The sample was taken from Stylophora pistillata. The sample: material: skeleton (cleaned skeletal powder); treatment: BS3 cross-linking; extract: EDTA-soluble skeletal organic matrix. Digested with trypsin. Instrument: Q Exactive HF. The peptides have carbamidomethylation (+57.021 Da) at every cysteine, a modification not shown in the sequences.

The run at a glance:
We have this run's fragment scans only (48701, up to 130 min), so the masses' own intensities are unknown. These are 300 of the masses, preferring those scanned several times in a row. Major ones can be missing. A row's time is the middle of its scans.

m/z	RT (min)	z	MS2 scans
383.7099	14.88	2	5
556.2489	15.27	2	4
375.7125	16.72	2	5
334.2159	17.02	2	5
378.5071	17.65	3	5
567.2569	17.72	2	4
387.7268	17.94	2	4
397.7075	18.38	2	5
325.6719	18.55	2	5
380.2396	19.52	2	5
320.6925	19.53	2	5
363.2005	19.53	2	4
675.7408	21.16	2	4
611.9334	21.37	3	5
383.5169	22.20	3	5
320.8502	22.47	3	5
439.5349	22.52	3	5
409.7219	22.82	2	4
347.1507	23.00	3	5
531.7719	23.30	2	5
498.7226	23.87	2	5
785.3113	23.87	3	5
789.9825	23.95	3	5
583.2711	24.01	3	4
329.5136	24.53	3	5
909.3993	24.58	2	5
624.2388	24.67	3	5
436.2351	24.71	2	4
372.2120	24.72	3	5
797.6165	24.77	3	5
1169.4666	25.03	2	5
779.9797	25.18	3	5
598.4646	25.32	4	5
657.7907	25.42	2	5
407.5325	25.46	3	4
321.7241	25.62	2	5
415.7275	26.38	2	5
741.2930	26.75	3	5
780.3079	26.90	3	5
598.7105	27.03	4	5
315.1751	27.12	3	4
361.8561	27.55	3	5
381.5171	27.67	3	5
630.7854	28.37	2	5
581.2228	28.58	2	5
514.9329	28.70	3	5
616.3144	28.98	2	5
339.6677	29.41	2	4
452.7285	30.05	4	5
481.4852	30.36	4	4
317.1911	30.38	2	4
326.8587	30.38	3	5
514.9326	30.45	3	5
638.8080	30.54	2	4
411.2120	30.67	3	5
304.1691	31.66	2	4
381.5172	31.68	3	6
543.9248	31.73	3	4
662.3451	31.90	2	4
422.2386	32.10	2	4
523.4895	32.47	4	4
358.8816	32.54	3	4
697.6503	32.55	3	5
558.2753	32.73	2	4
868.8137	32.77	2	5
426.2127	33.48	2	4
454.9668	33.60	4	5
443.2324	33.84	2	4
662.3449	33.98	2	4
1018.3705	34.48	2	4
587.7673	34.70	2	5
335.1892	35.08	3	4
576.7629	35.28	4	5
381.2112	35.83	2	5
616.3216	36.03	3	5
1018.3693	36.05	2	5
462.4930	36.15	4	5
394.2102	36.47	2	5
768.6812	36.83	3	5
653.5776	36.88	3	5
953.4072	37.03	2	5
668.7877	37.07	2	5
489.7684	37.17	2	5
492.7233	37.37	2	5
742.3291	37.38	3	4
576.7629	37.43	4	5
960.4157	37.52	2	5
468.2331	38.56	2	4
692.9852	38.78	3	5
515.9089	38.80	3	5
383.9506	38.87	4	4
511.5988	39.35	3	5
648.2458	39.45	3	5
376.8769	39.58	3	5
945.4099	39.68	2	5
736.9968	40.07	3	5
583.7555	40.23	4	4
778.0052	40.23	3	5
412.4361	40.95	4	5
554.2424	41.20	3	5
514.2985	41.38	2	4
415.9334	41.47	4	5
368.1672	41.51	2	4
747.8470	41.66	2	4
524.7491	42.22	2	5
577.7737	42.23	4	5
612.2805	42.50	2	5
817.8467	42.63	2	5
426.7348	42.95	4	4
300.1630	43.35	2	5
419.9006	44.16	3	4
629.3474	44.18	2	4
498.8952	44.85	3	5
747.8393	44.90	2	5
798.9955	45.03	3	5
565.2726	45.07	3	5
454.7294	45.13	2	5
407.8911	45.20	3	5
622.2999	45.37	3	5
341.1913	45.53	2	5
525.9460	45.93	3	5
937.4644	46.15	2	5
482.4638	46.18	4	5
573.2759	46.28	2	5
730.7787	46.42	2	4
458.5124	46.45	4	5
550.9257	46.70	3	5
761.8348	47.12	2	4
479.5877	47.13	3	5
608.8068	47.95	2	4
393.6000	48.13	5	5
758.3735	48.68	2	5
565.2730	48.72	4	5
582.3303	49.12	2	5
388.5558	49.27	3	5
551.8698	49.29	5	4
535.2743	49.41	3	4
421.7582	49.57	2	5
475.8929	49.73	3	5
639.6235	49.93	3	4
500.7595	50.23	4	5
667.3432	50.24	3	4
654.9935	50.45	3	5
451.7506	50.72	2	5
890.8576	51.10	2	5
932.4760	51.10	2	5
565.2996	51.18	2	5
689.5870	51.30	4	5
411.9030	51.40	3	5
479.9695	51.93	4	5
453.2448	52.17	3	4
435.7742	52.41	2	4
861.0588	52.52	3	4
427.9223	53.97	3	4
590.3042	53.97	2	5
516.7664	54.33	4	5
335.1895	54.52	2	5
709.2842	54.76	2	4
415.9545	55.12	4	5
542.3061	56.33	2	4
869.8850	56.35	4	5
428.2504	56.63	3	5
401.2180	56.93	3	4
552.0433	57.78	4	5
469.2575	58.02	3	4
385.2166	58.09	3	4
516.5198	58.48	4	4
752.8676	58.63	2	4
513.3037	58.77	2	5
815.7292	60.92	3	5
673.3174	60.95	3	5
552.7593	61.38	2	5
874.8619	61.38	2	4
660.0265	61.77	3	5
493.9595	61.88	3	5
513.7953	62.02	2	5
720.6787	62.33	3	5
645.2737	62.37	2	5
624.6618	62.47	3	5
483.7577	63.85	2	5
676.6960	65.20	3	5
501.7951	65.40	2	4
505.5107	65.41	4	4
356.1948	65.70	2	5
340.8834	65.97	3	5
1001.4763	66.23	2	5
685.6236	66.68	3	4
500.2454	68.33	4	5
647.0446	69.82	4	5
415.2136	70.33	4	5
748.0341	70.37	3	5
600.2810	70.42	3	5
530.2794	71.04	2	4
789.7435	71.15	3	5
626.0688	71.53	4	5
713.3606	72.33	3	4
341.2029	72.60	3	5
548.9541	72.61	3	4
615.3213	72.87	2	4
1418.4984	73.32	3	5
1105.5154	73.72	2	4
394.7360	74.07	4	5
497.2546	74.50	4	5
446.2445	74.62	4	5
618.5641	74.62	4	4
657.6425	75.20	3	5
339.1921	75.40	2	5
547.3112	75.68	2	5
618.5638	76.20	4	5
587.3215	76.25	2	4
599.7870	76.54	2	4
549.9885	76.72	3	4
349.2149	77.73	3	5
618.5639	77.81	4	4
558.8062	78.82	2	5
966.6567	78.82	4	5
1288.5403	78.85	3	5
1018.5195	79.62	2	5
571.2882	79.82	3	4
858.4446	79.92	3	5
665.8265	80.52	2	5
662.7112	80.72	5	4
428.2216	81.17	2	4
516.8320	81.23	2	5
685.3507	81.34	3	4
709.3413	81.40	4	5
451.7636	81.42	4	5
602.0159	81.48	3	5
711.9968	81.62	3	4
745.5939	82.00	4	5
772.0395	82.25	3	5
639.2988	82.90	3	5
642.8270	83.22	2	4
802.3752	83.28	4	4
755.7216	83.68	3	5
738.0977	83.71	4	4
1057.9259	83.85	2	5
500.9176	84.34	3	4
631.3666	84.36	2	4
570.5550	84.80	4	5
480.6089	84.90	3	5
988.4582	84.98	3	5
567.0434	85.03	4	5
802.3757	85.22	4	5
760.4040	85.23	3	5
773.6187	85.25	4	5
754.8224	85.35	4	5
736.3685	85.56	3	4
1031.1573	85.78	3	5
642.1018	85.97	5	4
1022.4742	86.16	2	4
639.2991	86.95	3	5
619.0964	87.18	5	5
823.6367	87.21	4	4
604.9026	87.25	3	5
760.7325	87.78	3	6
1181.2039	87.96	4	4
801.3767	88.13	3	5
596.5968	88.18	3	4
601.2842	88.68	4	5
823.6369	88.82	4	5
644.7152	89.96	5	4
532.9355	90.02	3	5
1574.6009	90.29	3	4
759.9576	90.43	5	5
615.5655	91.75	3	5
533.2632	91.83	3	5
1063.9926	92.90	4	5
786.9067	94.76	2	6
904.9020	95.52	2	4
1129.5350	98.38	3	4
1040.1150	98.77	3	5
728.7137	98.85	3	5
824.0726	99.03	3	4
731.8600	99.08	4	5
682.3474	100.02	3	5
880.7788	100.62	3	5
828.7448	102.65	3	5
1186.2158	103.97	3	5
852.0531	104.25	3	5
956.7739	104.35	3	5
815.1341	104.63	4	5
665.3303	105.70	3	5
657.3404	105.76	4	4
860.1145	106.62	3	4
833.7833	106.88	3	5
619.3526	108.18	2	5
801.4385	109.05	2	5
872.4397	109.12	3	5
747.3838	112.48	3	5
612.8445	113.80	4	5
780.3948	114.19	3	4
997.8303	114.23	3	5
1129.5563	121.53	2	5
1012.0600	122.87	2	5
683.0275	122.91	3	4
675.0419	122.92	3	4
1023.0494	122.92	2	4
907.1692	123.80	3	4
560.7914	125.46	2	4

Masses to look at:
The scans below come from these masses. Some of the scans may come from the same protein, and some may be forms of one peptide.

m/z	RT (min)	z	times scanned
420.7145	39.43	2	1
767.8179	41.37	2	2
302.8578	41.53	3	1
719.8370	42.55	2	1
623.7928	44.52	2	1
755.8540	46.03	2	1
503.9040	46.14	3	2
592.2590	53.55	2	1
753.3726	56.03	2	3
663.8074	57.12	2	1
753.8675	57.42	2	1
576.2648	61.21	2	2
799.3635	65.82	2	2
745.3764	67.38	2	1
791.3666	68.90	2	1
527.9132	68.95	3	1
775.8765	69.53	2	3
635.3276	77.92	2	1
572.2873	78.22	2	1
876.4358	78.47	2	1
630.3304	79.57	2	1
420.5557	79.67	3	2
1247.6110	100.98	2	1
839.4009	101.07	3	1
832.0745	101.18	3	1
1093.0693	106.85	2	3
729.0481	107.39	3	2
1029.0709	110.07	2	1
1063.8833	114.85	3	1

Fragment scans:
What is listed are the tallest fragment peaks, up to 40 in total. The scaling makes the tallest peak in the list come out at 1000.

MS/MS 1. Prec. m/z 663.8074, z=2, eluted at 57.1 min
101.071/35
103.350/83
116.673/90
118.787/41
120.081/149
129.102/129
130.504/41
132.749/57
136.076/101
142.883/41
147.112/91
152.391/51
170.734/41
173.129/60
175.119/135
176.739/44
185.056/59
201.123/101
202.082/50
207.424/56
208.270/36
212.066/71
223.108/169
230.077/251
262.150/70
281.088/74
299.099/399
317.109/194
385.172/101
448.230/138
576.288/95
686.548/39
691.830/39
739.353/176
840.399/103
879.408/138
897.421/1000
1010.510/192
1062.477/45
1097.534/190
Suggested sequence: DNSLGTYQWSR, probability 0.99
From: MAM and LDL-receptor class A domain-containing protein 1 (MALRD1, A0A2B4S394)
Assigned peaks:
  175.119 y1
  262.150 y2
  448.230 y3
  576.288 y4
  739.353 y5
  840.399 y6
  897.421 y7
  1010.510 y8
  1097.534 y9
  230.077 b2
  317.109 b3
  879.408 y7-H2O
  212.066 b2-H2O
  299.099 b3-H2O
  202.082 a2
  173.129 int(SL-CO)
  201.123 int(SL)
  101.071 Imm-Q
  136.076 Imm-Y

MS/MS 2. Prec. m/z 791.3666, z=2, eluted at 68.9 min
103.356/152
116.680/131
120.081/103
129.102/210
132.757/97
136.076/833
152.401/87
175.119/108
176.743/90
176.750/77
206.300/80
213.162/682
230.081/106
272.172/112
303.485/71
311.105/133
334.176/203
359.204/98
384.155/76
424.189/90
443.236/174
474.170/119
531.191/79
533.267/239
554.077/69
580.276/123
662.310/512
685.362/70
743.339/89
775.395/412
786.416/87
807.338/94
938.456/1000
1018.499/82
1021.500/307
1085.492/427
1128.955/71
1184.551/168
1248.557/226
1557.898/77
Suggested sequence: LGYYM[Oxidation]YIESSSPR, probability 0.99
From: MAM and LDL-receptor class A domain-containing protein 1 (MALRD1, A0A2B4S394)
Assigned peaks:
  175.119 y1
  272.172 y2
  359.204 y3
  533.267 y5
  662.310 y6
  775.395 y7
  938.456 y8
  1085.492 y9
  1248.557 y10
  334.176 b3
  807.338 b6
  1021.500 y9-CH4SO
  1184.551 y10-CH4SO
  580.276 b5-CH4SO
  743.339 b6-CH4SO
  311.105 int(YM[Oxidation])
  384.155 int(GYY)
  424.189 int(M[Oxidation]YI)
  474.170 int(YYM[Oxidation])
  531.191 int(GYYM[Oxidation])
  136.076 Imm-Y

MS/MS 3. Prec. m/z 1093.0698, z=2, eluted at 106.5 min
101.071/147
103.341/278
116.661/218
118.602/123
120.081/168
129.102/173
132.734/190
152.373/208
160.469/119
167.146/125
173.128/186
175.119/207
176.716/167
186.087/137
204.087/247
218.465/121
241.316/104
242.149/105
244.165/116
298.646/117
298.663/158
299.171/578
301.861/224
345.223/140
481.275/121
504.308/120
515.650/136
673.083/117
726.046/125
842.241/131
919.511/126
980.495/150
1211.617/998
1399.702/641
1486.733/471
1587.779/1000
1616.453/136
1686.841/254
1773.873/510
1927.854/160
Suggested sequence: IGQISVTSSTPFQFAFEGIR, probability 0.90
From: MAM and LDL-receptor class A domain-containing protein 1 (MALRD1, A0A2B4S394)
Assigned peaks:
  175.119 y1
  345.223 y3
  1211.617 y10
  1399.702 y12
  1486.733 y13
  1587.779 y14
  1686.841 y15
  1773.873 y16
  299.171 b3
  481.275 b5-H2O
  186.087 int(GQ)
  242.149 int(QI)
  101.071 Imm-Q
  120.081 Imm-F

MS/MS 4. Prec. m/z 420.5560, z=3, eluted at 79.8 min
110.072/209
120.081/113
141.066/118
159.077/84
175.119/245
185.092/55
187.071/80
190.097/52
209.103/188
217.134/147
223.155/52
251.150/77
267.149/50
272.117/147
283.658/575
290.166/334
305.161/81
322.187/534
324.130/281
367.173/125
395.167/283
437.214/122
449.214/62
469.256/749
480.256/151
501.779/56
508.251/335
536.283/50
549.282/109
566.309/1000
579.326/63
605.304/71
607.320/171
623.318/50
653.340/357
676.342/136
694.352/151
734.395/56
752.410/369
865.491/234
Suggested sequence: ADAHLVSPFFR, probability 0.99
From: MAM and LDL-receptor class A domain-containing protein 1 (MALRD1, A0A2B4S394)
Assigned peaks:
  175.119 y1
  322.187 y2
  469.256 y3
  566.309 y4
  283.658 y4^2
  653.340 y5
  752.410 y6
  865.491 y7
  501.779 y8^2
  187.071 b2
  395.167 b4
  508.251 b5
  607.320 b6
  694.352 b7
  305.161 y2-NH3
  549.282 y4-NH3
  734.395 y6-H2O
  676.342 b7-H2O
  159.077 a2
  367.173 a4
  480.256 a5
  579.326 a6
  185.092 int(SP)
  209.103 int(AH)
  223.155 int(HL-CO)
  251.150 int(HL)
  324.130 int(DAH)
  437.214 int(DAHL)
  110.072 Imm-H
  120.081 Imm-F

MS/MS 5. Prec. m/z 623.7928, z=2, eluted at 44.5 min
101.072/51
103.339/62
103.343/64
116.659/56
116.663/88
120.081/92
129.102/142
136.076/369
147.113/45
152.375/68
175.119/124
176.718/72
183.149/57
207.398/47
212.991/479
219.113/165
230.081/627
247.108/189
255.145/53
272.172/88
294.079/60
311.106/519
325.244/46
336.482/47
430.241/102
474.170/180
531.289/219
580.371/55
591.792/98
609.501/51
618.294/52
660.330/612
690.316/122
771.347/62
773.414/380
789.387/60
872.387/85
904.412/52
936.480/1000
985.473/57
Suggested sequence: YM[Oxidation]YIETSAPR, probability 0.99
From: MAM and LDL-receptor class A domain-containing protein 1 (MALRD1, A0A2B4S394)
Assigned peaks:
  175.119 y1
  272.172 y2
  430.241 y4
  531.289 y5
  660.330 y6
  773.414 y7
  936.480 y8
  311.106 b2
  474.170 b3
  255.145 y2-NH3
  247.108 b2-CH4SO
  591.792 precursor-CH4SO^2
  136.076 Imm-Y

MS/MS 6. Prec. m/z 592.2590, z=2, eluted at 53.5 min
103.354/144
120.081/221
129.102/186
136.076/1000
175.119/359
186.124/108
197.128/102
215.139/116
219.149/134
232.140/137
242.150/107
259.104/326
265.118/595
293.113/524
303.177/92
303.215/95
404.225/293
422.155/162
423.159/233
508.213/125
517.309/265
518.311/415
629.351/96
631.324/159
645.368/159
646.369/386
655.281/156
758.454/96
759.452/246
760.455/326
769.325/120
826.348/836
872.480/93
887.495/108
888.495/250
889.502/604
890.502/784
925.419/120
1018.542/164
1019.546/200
Suggested sequence: SGNVGNFW[Dioxidation]DR, probability 0.90
From: MAM and LDL-receptor class A domain-containing protein 1 (MALRD1, A0A2B4S394)
Assigned peaks:
  175.119 y1
  508.213 y3
  655.281 y4
  769.325 y5
  826.348 y6
  925.419 y7
  259.104 b3
  120.081 Imm-F

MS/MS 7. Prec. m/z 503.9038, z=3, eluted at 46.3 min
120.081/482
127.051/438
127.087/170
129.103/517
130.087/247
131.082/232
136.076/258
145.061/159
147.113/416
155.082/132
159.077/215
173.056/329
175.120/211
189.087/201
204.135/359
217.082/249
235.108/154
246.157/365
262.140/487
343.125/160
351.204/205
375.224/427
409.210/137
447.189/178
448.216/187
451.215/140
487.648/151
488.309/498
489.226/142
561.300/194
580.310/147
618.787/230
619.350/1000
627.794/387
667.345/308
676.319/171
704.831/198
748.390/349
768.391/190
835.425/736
Suggested sequence: TGPSFDHTSGTAFGK, probability 0.99
From: MAM and LDL-receptor class A domain-containing protein 1 (MALRD1, A0A2B4S394)
Assigned peaks:
  147.113 y1
  204.135 y2
  351.204 y3
  580.310 y6
  667.345 y7
  768.391 y8
  627.794 y12^2
  676.319 y13^2
  451.215 y13^3
  704.831 y14^2
  159.077 b2
  129.103 y1-H2O
  130.087 y1-NH3
  618.787 y12-H2O^2
  131.082 a2
  447.189 int(PSFD)
  120.081 Imm-F

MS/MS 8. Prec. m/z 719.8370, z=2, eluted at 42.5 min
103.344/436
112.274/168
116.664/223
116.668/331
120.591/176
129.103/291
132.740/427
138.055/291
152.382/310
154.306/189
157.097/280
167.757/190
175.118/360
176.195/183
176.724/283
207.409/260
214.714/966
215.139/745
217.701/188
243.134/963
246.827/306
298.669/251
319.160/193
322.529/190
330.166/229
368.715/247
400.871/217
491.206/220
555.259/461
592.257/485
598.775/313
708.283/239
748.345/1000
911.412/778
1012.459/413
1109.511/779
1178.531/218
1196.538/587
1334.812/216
Suggested sequence: LESPTYGVTDGN[Deamidated]GK, probability 0.85
From: MAM and LDL-receptor class A domain-containing protein 1 (MALRD1, A0A2B4S394)
Assigned peaks:
  319.160 y3
  491.206 y5
  592.257 y6
  911.412 y9
  1012.459 y10
  1109.511 y11
  555.259 y11^2
  1196.538 y12
  598.775 y12^2
  243.134 b2
  330.166 b3
  748.345 b7
  129.103 y1-H2O
  1178.531 y12-H2O
  215.139 a2
  157.097 int(GV)

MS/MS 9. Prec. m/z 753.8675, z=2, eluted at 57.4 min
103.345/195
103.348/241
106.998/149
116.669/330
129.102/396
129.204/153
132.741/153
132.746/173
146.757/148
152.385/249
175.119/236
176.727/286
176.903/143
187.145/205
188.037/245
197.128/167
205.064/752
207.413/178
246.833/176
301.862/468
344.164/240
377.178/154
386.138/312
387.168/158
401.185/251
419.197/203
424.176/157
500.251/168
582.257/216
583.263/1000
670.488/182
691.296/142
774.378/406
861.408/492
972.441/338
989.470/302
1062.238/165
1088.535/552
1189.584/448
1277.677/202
Suggested sequence: GM[Oxidation]ITVQSPN[Deamidated]TQWK, probability 0.70 or GM[Oxidation]ITVQSPNTQ[Deamidated]WK, probability 0.20
These differ only in where the modification sits.
From: MAM and LDL-receptor class A domain-containing protein 1 (MALRD1, A0A2B4S394)
Assigned peaks for the leading candidate:
  774.378 y6
  861.408 y7
  989.470 y8
  1088.535 y9
  1189.584 y10
  205.064 b2
  419.197 b4
  129.102 y1-H2O
  972.441 y8-NH3
  401.185 b4-H2O
  500.251 b5-H2O

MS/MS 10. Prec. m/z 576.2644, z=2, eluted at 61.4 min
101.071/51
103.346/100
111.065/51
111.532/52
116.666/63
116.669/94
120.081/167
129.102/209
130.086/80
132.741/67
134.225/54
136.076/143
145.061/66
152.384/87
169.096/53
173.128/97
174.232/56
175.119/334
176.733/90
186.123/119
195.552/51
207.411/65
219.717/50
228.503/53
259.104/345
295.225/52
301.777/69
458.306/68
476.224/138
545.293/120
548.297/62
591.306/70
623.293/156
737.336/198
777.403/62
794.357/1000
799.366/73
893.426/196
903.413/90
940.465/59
Compared with scan 6, the neutral mass is about 31.99 Da lighter. Recurring here: scan 6's b3 and y1. Moved by the same mass: that scan's y3 to 476.224, y4 to 623.293, y5 to 737.336, y6 to 794.357, y7 to 893.426.
Suggested sequence: SGNVGNFWDR, probability 0.99
From: MAM and LDL-receptor class A domain-containing protein 1 (MALRD1, A0A2B4S394)
Assigned peaks:
  175.119 y1
  476.224 y3
  623.293 y4
  737.336 y5
  794.357 y6
  893.426 y7
  145.061 b2
  259.104 b3
  120.081 Imm-F

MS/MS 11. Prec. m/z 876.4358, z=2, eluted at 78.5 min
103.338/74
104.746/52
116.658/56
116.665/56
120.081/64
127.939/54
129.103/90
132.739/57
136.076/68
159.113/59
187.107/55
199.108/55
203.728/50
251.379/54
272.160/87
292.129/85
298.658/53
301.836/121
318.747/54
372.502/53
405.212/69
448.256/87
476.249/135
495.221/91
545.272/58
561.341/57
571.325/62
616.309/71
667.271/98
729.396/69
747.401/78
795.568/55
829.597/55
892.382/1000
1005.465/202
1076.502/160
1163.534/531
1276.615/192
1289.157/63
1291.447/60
Suggested sequence: LASGFISALPQGDTSCK, probability 0.65 or LASGFLSALPQGDTSCK, probability 0.30
Leucine and isoleucine cannot be told apart here.
From: MAM and LDL-receptor class A domain-containing protein 1 (MALRD1, A0A2B4S394)
Assigned peaks for the leading candidate:
  495.221 y4
  667.271 y6
  892.382 y8
  1005.465 y9
  1076.502 y10
  1163.534 y11
  1276.615 y12
  272.160 b3
  476.249 b5
  747.401 b8
  129.103 y1-H2O
  571.325 b6-H2O
  729.396 b8-H2O
  448.256 a5
  292.129 int(SGF)
  405.212 int(SGFI)
  120.081 Imm-F

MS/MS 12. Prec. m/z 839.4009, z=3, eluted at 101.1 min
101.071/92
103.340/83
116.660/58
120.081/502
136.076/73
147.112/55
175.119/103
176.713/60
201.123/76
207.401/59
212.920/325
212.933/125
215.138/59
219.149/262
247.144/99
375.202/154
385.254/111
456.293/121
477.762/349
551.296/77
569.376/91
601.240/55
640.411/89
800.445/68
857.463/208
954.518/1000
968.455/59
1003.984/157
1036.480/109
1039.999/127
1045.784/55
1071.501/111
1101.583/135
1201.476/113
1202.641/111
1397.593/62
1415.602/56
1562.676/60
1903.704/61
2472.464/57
Suggested sequence: FVQAADM[Oxidation]AVDDITFPGCALAPIR with a sodium ion in place of a proton (+21.982 Da); the site is not settled, probability 0.90
From: MAM and LDL-receptor class A domain-containing protein 1 (MALRD1, A0A2B4S394)
Assigned peaks:
  175.119 y1
  385.254 y3
  456.293 y4
  569.376 y5
  640.411 y6
  800.445 y7
  857.463 y8
  954.518 y9
  477.762 y9^2
  1101.583 y10
  551.296 y10^2
  1202.641 y11
  1071.501 y20^2
  247.144 b2
  375.202 b3
  1201.476 b11
  1415.602 b13
  1562.676 b14
  1397.593 b13-H2O
  219.149 a2
  215.138 int(IT)
  101.071 Imm-Q
  120.081 Imm-F

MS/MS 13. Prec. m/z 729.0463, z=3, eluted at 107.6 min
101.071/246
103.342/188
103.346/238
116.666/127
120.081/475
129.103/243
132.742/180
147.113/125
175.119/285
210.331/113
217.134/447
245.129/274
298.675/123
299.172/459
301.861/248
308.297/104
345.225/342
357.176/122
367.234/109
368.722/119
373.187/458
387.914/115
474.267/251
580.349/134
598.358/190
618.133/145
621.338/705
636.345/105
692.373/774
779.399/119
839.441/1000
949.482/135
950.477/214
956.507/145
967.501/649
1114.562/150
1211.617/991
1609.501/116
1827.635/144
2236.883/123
The same neutral mass as scan 3, at another charge. Shared peaks include scan 3's b3, y1, y3 and y10.
Suggested sequence: IGQISVTSSTPFQFAFEGIR, probability 0.99
From: MAM and LDL-receptor class A domain-containing protein 1 (MALRD1, A0A2B4S394)
Assigned peaks:
  175.119 y1
  345.225 y3
  474.267 y4
  621.338 y5
  692.373 y6
  839.441 y7
  967.501 y8
  1114.562 y9
  1211.617 y10
  299.172 b3
  598.358 b6
  949.482 y8-H2O
  950.477 y8-NH3
  580.349 b6-H2O
  956.507 b10-H2O
  217.134 int(PF-CO)
  245.129 int(PF)
  373.187 int(PFQ)
  101.071 Imm-Q
  120.081 Imm-F

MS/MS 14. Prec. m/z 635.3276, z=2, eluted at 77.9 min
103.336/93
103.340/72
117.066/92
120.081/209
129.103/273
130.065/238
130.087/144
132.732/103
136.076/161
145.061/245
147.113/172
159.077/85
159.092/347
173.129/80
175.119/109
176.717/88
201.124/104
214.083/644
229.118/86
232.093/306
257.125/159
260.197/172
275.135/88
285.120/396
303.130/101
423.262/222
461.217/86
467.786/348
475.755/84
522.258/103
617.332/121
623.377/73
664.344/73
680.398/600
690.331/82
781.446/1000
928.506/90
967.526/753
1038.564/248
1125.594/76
Suggested sequence: SGSAWTGSLYLK, probability 0.99
From: MAM and LDL-receptor class A domain-containing protein 1 (MALRD1, A0A2B4S394)
Assigned peaks:
  147.113 y1
  260.197 y2
  423.262 y3
  623.377 y5
  680.398 y6
  781.446 y7
  967.526 y8
  1038.564 y9
  1125.594 y10
  145.061 b2
  232.093 b3
  303.130 b4
  129.103 y1-H2O
  130.087 y1-NH3
  475.755 y8-NH3^2
  214.083 b3-H2O
  285.120 b4-H2O
  117.066 a2
  275.135 a4
  159.077 int(SA)
  173.129 int(SL-CO)
  201.124 int(SL)
  136.076 Imm-Y
  159.092 Imm-W

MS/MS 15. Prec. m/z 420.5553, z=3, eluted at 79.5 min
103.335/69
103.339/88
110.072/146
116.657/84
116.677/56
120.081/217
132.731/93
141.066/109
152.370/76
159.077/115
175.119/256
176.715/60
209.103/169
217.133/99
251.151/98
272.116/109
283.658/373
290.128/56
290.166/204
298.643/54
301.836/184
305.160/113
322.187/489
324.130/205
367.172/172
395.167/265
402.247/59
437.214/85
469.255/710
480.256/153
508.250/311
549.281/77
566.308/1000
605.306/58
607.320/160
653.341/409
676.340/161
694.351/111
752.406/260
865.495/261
The same precursor as scan 4 and at about the same time. The peaks in common include scan 4's y1, y2, y3, y4, y4^2, y5, y6 and y7.
Suggested sequence: ADAHLVSPFFR, probability 0.99
From: MAM and LDL-receptor class A domain-containing protein 1 (MALRD1, A0A2B4S394)
Assigned peaks:
  175.119 y1
  322.187 y2
  469.255 y3
  566.308 y4
  283.658 y4^2
  653.341 y5
  752.406 y6
  865.495 y7
  395.167 b4
  508.250 b5
  607.320 b6
  694.351 b7
  305.160 y2-NH3
  549.281 y4-NH3
  676.340 b7-H2O
  159.077 a2
  367.172 a4
  480.256 a5
  209.103 int(AH)
  251.151 int(HL)
  324.130 int(DAH)
  437.214 int(DAHL)
  110.072 Imm-H
  120.081 Imm-F

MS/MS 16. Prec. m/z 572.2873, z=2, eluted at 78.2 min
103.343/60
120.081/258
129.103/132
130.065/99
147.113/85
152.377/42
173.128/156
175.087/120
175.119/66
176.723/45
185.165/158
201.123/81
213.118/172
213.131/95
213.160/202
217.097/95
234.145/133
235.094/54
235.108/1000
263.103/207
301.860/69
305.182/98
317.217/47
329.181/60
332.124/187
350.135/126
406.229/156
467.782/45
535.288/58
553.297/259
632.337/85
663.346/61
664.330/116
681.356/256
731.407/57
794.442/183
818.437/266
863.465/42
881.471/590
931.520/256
Suggested sequence: DFSLQFTASK, probability 0.99
From: MAM and LDL-receptor class A domain-containing protein 1 (MALRD1, A0A2B4S394)
Assigned peaks:
  147.113 y1
  234.145 y2
  305.182 y3
  406.229 y4
  553.297 y5
  681.356 y6
  794.442 y7
  881.471 y8
  263.103 b2
  350.135 b3
  129.103 y1-H2O
  535.288 y5-H2O
  663.346 y6-H2O
  664.330 y6-NH3
  863.465 y8-H2O
  332.124 b3-H2O
  235.108 a2
  173.128 int(SL-CO)
  201.123 int(SL)
  329.181 int(SLQ)
  120.081 Imm-F

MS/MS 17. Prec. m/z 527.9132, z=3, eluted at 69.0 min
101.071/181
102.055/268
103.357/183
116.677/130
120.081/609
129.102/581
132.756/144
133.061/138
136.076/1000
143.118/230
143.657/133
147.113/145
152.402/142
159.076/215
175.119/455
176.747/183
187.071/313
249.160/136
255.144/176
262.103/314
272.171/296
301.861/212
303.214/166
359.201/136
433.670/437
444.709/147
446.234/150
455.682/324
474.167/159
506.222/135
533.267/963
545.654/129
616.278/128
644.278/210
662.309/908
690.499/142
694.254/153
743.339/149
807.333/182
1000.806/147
Same neutral mass as scan 2, at another charge and at about the same time. Recurring here: scan 2's b6, y1, y2, y3, y5 and y6.
Suggested sequence: LGYYM[Oxidation]YIESSSPR, probability 0.99
From: MAM and LDL-receptor class A domain-containing protein 1 (MALRD1, A0A2B4S394)
Assigned peaks:
  175.119 y1
  272.171 y2
  359.201 y3
  446.234 y4
  533.267 y5
  662.309 y6
  644.278 b5
  807.333 b6
  255.144 y2-NH3
  743.339 b6-CH4SO
  143.118 a2
  616.278 a5
  262.103 int(SSS)
  474.167 int(YYM[Oxidation])
  102.055 Imm-E
  136.076 Imm-Y

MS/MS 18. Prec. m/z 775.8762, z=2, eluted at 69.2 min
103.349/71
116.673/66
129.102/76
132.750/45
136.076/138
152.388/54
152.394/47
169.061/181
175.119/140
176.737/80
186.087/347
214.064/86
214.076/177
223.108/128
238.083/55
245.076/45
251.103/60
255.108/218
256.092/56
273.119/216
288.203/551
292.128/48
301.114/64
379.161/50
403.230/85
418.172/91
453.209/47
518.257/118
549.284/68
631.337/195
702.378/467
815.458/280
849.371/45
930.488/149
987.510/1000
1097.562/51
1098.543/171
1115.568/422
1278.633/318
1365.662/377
Suggested sequence: GQSYQGDIALDDIR, probability 0.99
From: MAM and LDL-receptor class A domain-containing protein 1 (MALRD1, A0A2B4S394)
Assigned peaks:
  175.119 y1
  288.203 y2
  403.230 y3
  518.257 y4
  631.337 y5
  702.378 y6
  815.458 y7
  930.488 y8
  987.510 y9
  1115.568 y10
  1278.633 y11
  1365.662 y12
  186.087 b2
  273.119 b3
  849.371 b8
  1097.562 y10-H2O
  1098.543 y10-NH3
  549.284 y10-H2O^2
  169.061 b2-NH3
  255.108 b3-H2O
  256.092 b3-NH3
  418.172 b4-H2O
  223.108 int(SY-CO)
  251.103 int(SY)
  292.128 int(YQ)
  301.114 int(QGD)
  379.161 int(QSY)
  136.076 Imm-Y

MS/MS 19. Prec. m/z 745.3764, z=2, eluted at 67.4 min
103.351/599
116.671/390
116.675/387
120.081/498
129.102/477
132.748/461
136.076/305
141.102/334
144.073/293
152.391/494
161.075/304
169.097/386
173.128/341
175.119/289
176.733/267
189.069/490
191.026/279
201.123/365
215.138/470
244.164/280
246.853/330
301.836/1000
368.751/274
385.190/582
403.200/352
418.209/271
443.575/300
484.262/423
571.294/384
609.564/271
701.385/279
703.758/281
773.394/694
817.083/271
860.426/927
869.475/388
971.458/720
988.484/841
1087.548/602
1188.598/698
Suggested sequence: GMITVQSPNTQWK, probability 0.99
From: MAM and LDL-receptor class A domain-containing protein 1 (MALRD1, A0A2B4S394)
Assigned peaks:
  773.394 y6
  860.426 y7
  988.484 y8
  1087.548 y9
  1188.598 y10
  189.069 b2
  403.200 b4
  129.102 y1-H2O
  971.458 y8-NH3
  385.190 b4-H2O
  484.262 b5-H2O
  161.075 a2

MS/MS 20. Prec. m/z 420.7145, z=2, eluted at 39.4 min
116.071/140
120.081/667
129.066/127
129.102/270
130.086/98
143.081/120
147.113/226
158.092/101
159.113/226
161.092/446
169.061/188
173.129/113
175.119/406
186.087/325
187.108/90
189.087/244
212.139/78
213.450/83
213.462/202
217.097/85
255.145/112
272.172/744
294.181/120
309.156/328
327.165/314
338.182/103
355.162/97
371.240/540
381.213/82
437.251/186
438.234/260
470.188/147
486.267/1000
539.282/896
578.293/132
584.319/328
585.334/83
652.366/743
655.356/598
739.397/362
Suggested sequence: [Gln->pyro-Glu]-QGSVDVPR, probability 0.99
From: MAM and LDL-receptor class A domain-containing protein 1 (MALRD1, A0A2B4S394)
Assigned peaks:
  175.119 y1
  272.172 y2
  371.240 y3
  486.267 y4
  585.334 y5
  169.061 b2
  355.162 b4
  470.188 b5
  158.092 y1-NH3
  255.145 y2-NH3
  327.165 a4

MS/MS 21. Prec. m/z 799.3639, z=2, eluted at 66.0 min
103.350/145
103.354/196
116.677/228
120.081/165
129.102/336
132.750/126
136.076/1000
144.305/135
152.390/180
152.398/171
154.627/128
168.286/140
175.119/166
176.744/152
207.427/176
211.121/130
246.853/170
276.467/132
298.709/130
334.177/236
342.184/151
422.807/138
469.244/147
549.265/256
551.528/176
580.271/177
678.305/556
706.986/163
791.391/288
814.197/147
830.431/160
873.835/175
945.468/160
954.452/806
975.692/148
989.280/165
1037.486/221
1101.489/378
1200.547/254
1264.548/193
Against scan 2, the neutral mass is about 15.99 Da heavier. Recurring here: that scan's b3 and y1. Shifted by that mass: scan 2's y5 to 549.265, y6 to 678.305, y7 to 791.391, y8 to 954.452, y9 to 1101.489.
Suggested sequence: LGYYM[Oxidation]YIESSSP[Oxidation]R, probability 0.70
From: MAM and LDL-receptor class A domain-containing protein 1 (MALRD1, A0A2B4S394), if the peptide is right
Assigned peaks:
  175.119 y1
  549.265 y5
  678.305 y6
  791.391 y7
  954.452 y8
  1101.489 y9
  1264.548 y10
  334.177 b3
  1037.486 y9-CH4SO
  1200.547 y10-CH4SO
  136.076 Imm-Y

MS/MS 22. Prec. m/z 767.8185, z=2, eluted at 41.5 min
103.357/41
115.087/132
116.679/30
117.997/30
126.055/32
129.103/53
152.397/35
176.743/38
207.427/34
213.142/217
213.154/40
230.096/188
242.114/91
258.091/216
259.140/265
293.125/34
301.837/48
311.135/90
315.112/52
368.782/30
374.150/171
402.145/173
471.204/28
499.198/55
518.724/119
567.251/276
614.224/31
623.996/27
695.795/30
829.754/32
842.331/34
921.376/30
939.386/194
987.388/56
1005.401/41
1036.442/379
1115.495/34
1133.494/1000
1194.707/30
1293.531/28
Suggested sequence: SGPCPPPGSCDFEK, probability 0.90
From: MAM and LDL-receptor class A domain-containing protein 1 (MALRD1, A0A2B4S394)
Assigned peaks:
  842.331 y7
  939.386 y8
  1036.442 y9
  518.724 y9^2
  1133.494 y10
  567.251 y10^2
  1293.531 y11
  695.795 y12^2
  242.114 b3
  402.145 b4
  499.198 b5
  129.103 y1-H2O
  921.376 y8-H2O
  374.150 a4
  471.204 a5
  230.096 int(PC-CO)
  258.091 int(PC)
  315.112 int(GPC)
  614.224 int(PPGSCD)

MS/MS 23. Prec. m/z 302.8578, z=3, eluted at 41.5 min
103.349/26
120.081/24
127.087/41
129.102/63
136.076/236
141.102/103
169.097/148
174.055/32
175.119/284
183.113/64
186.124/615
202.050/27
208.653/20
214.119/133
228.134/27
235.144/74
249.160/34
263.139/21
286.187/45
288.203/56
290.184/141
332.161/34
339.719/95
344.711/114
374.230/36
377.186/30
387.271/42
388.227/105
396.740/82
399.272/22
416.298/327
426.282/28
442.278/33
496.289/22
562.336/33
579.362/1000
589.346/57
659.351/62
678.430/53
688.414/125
Suggested sequence: LNVYIKR at M+1, probability 0.99
From: MAM and LDL-receptor class A domain-containing protein 1 (MALRD1, A0A2B4S394)
Assigned peaks:
  175.119 y1
  416.298 y3
  208.653 y3^2
  579.362 y4
  290.184 y4^2
  678.430 y5
  339.719 y5^2
  396.740 y6^2
  228.134 b2
  286.187 y2-NH3
  399.272 y3-NH3
  562.336 y4-NH3
  388.227 y6-NH3^2
  186.124 int(NV-CO)
  214.119 int(NV)
  235.144 int(VY-CO)
  263.139 int(VY)
  136.076 Imm-Y

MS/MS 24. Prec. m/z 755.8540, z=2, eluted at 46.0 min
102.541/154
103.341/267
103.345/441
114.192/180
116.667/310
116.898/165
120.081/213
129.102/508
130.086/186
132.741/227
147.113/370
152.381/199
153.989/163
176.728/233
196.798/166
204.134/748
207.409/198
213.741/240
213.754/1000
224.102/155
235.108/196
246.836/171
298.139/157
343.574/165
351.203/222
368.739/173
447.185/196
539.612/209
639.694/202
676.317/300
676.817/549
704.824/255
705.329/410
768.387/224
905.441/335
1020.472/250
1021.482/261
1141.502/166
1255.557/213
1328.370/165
Suggested sequence: TGPSFDHTSGTAFGK at M+1, probability 0.99
From: MAM and LDL-receptor class A domain-containing protein 1 (MALRD1, A0A2B4S394)
Assigned peaks:
  147.113 y1
  204.134 y2
  351.203 y3
  768.387 y8
  905.441 y9
  1020.472 y10
  676.317 y13^2
  704.824 y14^2
  129.102 y1-H2O
  130.086 y1-NH3
  1141.502 b12-H2O
  447.185 int(PSFD)
  120.081 Imm-F
  676.817 y13^2 M+1
  705.329 y14^2 M+1
  1021.482 y10 M+1

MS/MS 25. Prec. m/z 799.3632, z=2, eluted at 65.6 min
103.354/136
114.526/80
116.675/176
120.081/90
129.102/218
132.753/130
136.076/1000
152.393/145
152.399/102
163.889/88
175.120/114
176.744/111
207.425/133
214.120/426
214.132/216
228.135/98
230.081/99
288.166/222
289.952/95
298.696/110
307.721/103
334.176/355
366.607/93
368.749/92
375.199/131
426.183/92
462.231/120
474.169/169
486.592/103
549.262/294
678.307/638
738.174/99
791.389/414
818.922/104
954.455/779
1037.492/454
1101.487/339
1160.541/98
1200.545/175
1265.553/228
Compared with scan 2, this peptide measures about 15.99 Da heavier. Shared peaks include that scan's b3 and y1. Moved by the same mass: that scan's y2 to 288.166, y3 to 375.199, y5 to 549.262, y6 to 678.307, y7 to 791.389.
Suggested sequence: LGYYM[Oxidation]YIESSSP[Oxidation]R, probability 0.90
From: MAM and LDL-receptor class A domain-containing protein 1 (MALRD1, A0A2B4S394)
Assigned peaks:
  175.120 y1
  288.166 y2
  375.199 y3
  462.231 y4
  549.262 y5
  678.307 y6
  791.389 y7
  954.455 y8
  1101.487 y9
  334.176 b3
  1037.492 y9-CH4SO
  1200.545 y10-CH4SO
  474.169 int(YYM[Oxidation])
  136.076 Imm-Y

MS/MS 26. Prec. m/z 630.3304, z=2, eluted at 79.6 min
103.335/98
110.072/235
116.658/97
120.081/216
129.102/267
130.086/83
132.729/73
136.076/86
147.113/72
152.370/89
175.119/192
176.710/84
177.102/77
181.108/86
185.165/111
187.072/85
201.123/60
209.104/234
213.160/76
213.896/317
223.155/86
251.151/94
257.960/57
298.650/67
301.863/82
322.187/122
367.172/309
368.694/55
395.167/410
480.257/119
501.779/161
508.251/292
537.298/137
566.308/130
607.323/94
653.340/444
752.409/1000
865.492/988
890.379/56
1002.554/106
Same neutral mass as scan 4, in a different charge state and at about the same time. Shared peaks include that scan's b6, y1, y2, y4, y5, y6, y7 and y8^2.
Suggested sequence: ADAHLVSPFFR, probability 0.99
From: MAM and LDL-receptor class A domain-containing protein 1 (MALRD1, A0A2B4S394)
Assigned peaks:
  175.119 y1
  322.187 y2
  566.308 y4
  653.340 y5
  752.409 y6
  865.492 y7
  1002.554 y8
  501.779 y8^2
  537.298 y9^2
  187.072 b2
  395.167 b4
  508.251 b5
  607.323 b6
  367.172 a4
  480.257 a5
  181.108 int(AH-CO)
  185.165 int(LV-CO)
  209.104 int(AH)
  213.160 int(LV)
  223.155 int(HL-CO)
  251.151 int(HL)
  110.072 Imm-H
  120.081 Imm-F

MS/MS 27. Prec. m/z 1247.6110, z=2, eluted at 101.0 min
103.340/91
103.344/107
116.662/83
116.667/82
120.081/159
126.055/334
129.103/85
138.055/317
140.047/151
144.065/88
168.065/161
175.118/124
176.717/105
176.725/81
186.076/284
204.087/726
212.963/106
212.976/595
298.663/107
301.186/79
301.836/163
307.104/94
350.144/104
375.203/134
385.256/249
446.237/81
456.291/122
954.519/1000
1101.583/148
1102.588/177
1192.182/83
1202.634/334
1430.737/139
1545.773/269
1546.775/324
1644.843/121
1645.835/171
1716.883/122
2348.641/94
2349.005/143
Against scan 12, this peptide measures about 21.97 Da lighter. Shared peaks include scan 12's b3, y1, y3, y4, y9, y10 and y11.
Suggested sequence: FVQAADM[Oxidation]AVDDITFPGCALAPIR, probability 0.99
From: MAM and LDL-receptor class A domain-containing protein 1 (MALRD1, A0A2B4S394)
Assigned peaks:
  175.118 y1
  385.256 y3
  456.291 y4
  954.519 y9
  1101.583 y10
  1202.634 y11
  1430.737 y13
  1545.773 y14
  1644.843 y15
  375.203 b3
  446.237 b4
  120.081 Imm-F
  1102.588 y10 M+1
  1546.775 y14 M+1
  1645.835 y15 M+1

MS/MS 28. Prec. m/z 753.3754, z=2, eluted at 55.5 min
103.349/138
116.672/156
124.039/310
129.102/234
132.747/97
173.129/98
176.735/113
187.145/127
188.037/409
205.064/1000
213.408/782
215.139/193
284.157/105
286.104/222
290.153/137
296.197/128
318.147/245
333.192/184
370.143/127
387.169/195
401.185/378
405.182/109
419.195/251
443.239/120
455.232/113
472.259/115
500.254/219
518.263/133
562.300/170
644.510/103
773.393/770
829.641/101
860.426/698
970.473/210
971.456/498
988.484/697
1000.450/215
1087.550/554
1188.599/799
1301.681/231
Compared with scan 19, the neutral mass is about 16.00 Da heavier. Shared peaks include scan 19's y6, y7, y8, y9 and y10. Moved by the same mass: that scan's b2 to 205.064, b4 to 419.195.
Suggested sequence: GM[Oxidation]ITVQSPNTQWK, probability 0.99
From: MAM and LDL-receptor class A domain-containing protein 1 (MALRD1, A0A2B4S394)
Assigned peaks:
  333.192 y2
  562.300 y4
  773.393 y6
  860.426 y7
  988.484 y8
  1087.550 y9
  1188.599 y10
  1301.681 y11
  205.064 b2
  318.147 b3
  419.195 b4
  518.263 b5
  129.102 y1-H2O
  443.239 y3-H2O
  970.473 y8-H2O
  971.456 y8-NH3
  401.185 b4-H2O
  500.254 b5-H2O
  290.153 a3
  187.145 int(IT-CO)
  215.139 int(IT)

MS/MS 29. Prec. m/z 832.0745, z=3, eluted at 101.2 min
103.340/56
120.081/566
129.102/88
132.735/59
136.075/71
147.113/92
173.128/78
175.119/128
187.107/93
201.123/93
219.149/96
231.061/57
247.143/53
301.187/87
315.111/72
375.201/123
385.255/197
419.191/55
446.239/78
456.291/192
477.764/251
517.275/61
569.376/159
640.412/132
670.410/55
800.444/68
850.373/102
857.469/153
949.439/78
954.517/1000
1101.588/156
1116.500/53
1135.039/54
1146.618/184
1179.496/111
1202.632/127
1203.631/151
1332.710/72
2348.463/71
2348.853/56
The same neutral mass as scan 27, at another charge and at about the same time. The peaks in common include scan 27's b3, b4, y1, y3, y4, y9, y10 and y11.
Suggested sequence: FVQAADM[Oxidation]AVDDITFPGCALAPIR, probability 0.99
From: MAM and LDL-receptor class A domain-containing protein 1 (MALRD1, A0A2B4S394)
Assigned peaks:
  175.119 y1
  385.255 y3
  456.291 y4
  569.376 y5
  640.412 y6
  800.444 y7
  857.469 y8
  954.517 y9
  477.764 y9^2
  1101.588 y10
  1202.632 y11
  247.143 b2
  375.201 b3
  446.239 b4
  517.275 b5
  850.373 b8
  949.439 b9
  1179.496 b11
  219.149 a2
  231.061 int(DD)
  315.111 int(PGC)
  120.081 Imm-F
  1203.631 y11 M+1

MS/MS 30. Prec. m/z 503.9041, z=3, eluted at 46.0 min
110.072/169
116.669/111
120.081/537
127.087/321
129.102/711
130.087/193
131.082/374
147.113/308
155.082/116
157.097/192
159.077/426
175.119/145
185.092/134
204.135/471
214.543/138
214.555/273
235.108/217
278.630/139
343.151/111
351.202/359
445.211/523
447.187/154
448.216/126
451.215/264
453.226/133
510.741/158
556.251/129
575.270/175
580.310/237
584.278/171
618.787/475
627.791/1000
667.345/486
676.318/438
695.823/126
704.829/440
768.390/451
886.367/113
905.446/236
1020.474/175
The same precursor as scan 7 and at about the same time. Recurring here: scan 7's y3, y6, y7, y8, y12^2, y13^2, y13^3 and y14^2.
Suggested sequence: TGPSFDHTSGTAFGK, probability 0.99
From: MAM and LDL-receptor class A domain-containing protein 1 (MALRD1, A0A2B4S394)
Assigned peaks:
  147.113 y1
  204.135 y2
  351.202 y3
  580.310 y6
  667.345 y7
  768.390 y8
  905.446 y9
  453.226 y9^2
  1020.474 y10
  510.741 y10^2
  584.278 y11^2
  627.791 y12^2
  676.318 y13^2
  451.215 y13^3
  704.829 y14^2
  159.077 b2
  129.102 y1-H2O
  130.087 y1-NH3
  575.270 y11-H2O^2
  618.787 y12-H2O^2
  695.823 y14-H2O^2
  131.082 a2
  127.087 int(GP-CO)
  155.082 int(GP)
  157.097 int(PS-CO)
  185.092 int(PS)
  235.108 int(SF)
  447.187 int(PSFD)
  110.072 Imm-H
  120.081 Imm-F

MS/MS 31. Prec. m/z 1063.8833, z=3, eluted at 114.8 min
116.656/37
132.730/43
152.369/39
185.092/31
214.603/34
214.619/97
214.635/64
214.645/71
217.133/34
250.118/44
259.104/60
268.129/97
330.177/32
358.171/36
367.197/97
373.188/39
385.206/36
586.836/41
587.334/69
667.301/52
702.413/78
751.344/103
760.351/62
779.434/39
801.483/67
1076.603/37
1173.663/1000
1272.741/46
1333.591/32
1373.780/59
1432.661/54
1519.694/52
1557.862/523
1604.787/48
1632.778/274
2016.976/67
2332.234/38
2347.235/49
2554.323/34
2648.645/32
Suggested sequence: SGNVGNFWDRAEVSLPSTVPFQVVIESVR, probability 0.90
From: MAM and LDL-receptor class A domain-containing protein 1 (MALRD1, A0A2B4S394)
Assigned peaks:
  702.413 y6
  801.483 y7
  1076.603 y9
  1173.663 y10
  587.334 y10^2
  1272.741 y11
  1373.780 y12
  1557.862 y14
  779.434 y14^2
  259.104 b3
  358.171 b4
  1333.591 b12
  667.301 b12^2
  1432.661 b13
  1519.694 b14
  760.351 b14^2
  1632.778 b15
  2016.976 b19
  751.344 b14-H2O^2
  330.177 a4
  1604.787 a15
  185.092 int(PS)
  373.188 int(PFQ)
  385.206 int(SLPS)

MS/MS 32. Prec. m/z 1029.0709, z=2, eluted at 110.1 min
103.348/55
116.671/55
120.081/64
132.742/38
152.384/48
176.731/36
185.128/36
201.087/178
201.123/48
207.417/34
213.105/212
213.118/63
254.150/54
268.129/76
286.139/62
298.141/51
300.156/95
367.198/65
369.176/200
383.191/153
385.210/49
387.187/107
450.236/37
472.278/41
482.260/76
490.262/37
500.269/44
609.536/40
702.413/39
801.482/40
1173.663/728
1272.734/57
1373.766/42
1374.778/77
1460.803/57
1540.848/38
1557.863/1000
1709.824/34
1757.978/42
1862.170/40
Against scan 31, the neutral mass is about 1132.50 Da lighter. The peaks in common include that scan's y6, y7, y10, y11, y12 and y14. Moved by the same mass: that scan's b12 to 201.087 (b2 here), b13 to 300.156 (b3 here), b14 to 387.187 (b4 here), b15 to 500.269 (b5 here).
Suggested sequence: AEVSLPSTVPFQVVIESVR, probability 0.99
From: MAM and LDL-receptor class A domain-containing protein 1 (MALRD1, A0A2B4S394)
Assigned peaks:
  490.262 y4
  702.413 y6
  801.482 y7
  1173.663 y10
  1272.734 y11
  1373.766 y12
  1460.803 y13
  1557.863 y14
  1757.978 y16
  201.087 b2
  300.156 b3
  387.187 b4
  500.269 b5
  1540.848 y14-NH3
  369.176 b4-H2O
  482.260 b5-H2O
  472.278 a5
  201.123 int(SL)
  268.129 int(PST-H2O)
  286.139 int(PST)
  385.210 int(SLPS)
  120.081 Imm-F

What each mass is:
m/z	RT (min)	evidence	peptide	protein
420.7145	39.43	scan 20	[Gln->pyro-Glu]-QGSVDVPR	MALRD1
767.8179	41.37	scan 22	SGPCPPPGSCDFEK	MALRD1
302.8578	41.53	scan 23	LNVYIKR at M+1	MALRD1
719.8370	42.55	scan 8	LESPTYGVTDGN[Deamidated]GK	MALRD1
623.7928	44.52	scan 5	YM[Oxidation]YIETSAPR	MALRD1
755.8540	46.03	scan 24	TGPSFDHTSGTAFGK at M+1	MALRD1
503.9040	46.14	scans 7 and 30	TGPSFDHTSGTAFGK	MALRD1
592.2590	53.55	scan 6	SGNVGNFW[Dioxidation]DR	MALRD1
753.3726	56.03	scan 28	GM[Oxidation]ITVQSPNTQWK	MALRD1
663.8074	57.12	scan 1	DNSLGTYQWSR	MALRD1
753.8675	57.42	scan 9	GM[Oxidation]ITVQSPN[Deamidated]TQWK (site uncertain)	MALRD1
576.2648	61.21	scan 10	SGNVGNFWDR	MALRD1
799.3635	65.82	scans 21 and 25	LGYYM[Oxidation]YIESSSP[Oxidation]R	MALRD1
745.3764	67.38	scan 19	GMITVQSPNTQWK	MALRD1
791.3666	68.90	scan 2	LGYYM[Oxidation]YIESSSPR	MALRD1
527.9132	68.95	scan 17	LGYYM[Oxidation]YIESSSPR	MALRD1
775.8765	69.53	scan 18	GQSYQGDIALDDIR	MALRD1
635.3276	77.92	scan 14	SGSAWTGSLYLK	MALRD1
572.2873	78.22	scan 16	DFSLQFTASK	MALRD1
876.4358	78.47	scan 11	LASGFISALPQGDTSCK (I or L uncertain)	MALRD1
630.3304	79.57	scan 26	ADAHLVSPFFR	MALRD1
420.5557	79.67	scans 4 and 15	ADAHLVSPFFR	MALRD1
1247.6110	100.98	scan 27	FVQAADM[Oxidation]AVDDITFPGCALAPIR	MALRD1
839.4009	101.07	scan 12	FVQAADM[Oxidation]AVDDITFPGCALAPIR and a sodium ion in place of a proton (+21.982 Da), position not fixed by the fragments	MALRD1
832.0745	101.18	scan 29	FVQAADM[Oxidation]AVDDITFPGCALAPIR	MALRD1
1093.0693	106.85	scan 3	IGQISVTSSTPFQFAFEGIR	MALRD1
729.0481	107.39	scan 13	IGQISVTSSTPFQFAFEGIR	MALRD1
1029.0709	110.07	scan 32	AEVSLPSTVPFQVVIESVR	MALRD1
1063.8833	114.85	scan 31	SGNVGNFWDRAEVSLPSTVPFQVVIESVR	MALRD1

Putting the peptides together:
- Scans 1, 2, 3, 4, 5, 6, 7, 8, 9, 10, 11, 12, 13, 14, 15, 16, 17, 18, 19, 20, 22, 23, 24, 25, 26, 27, 28, 29, 30, 31 and 32: 19 peptides of MAM and LDL-receptor class A domain-containing protein 1 (MALRD1, A0A2B4S394). These scans cover residues 4825-4858, 4902-4926, 4934-4947, 4963-4969, 4991-5003, 5027-5040, 5684-5700, 5734-5762, 5852-5862, 5927-5938, 5972-6004, 6327-6337, 6385-6392 and 6519-6531 of its 9565 residues. Scan 21 may belong here too.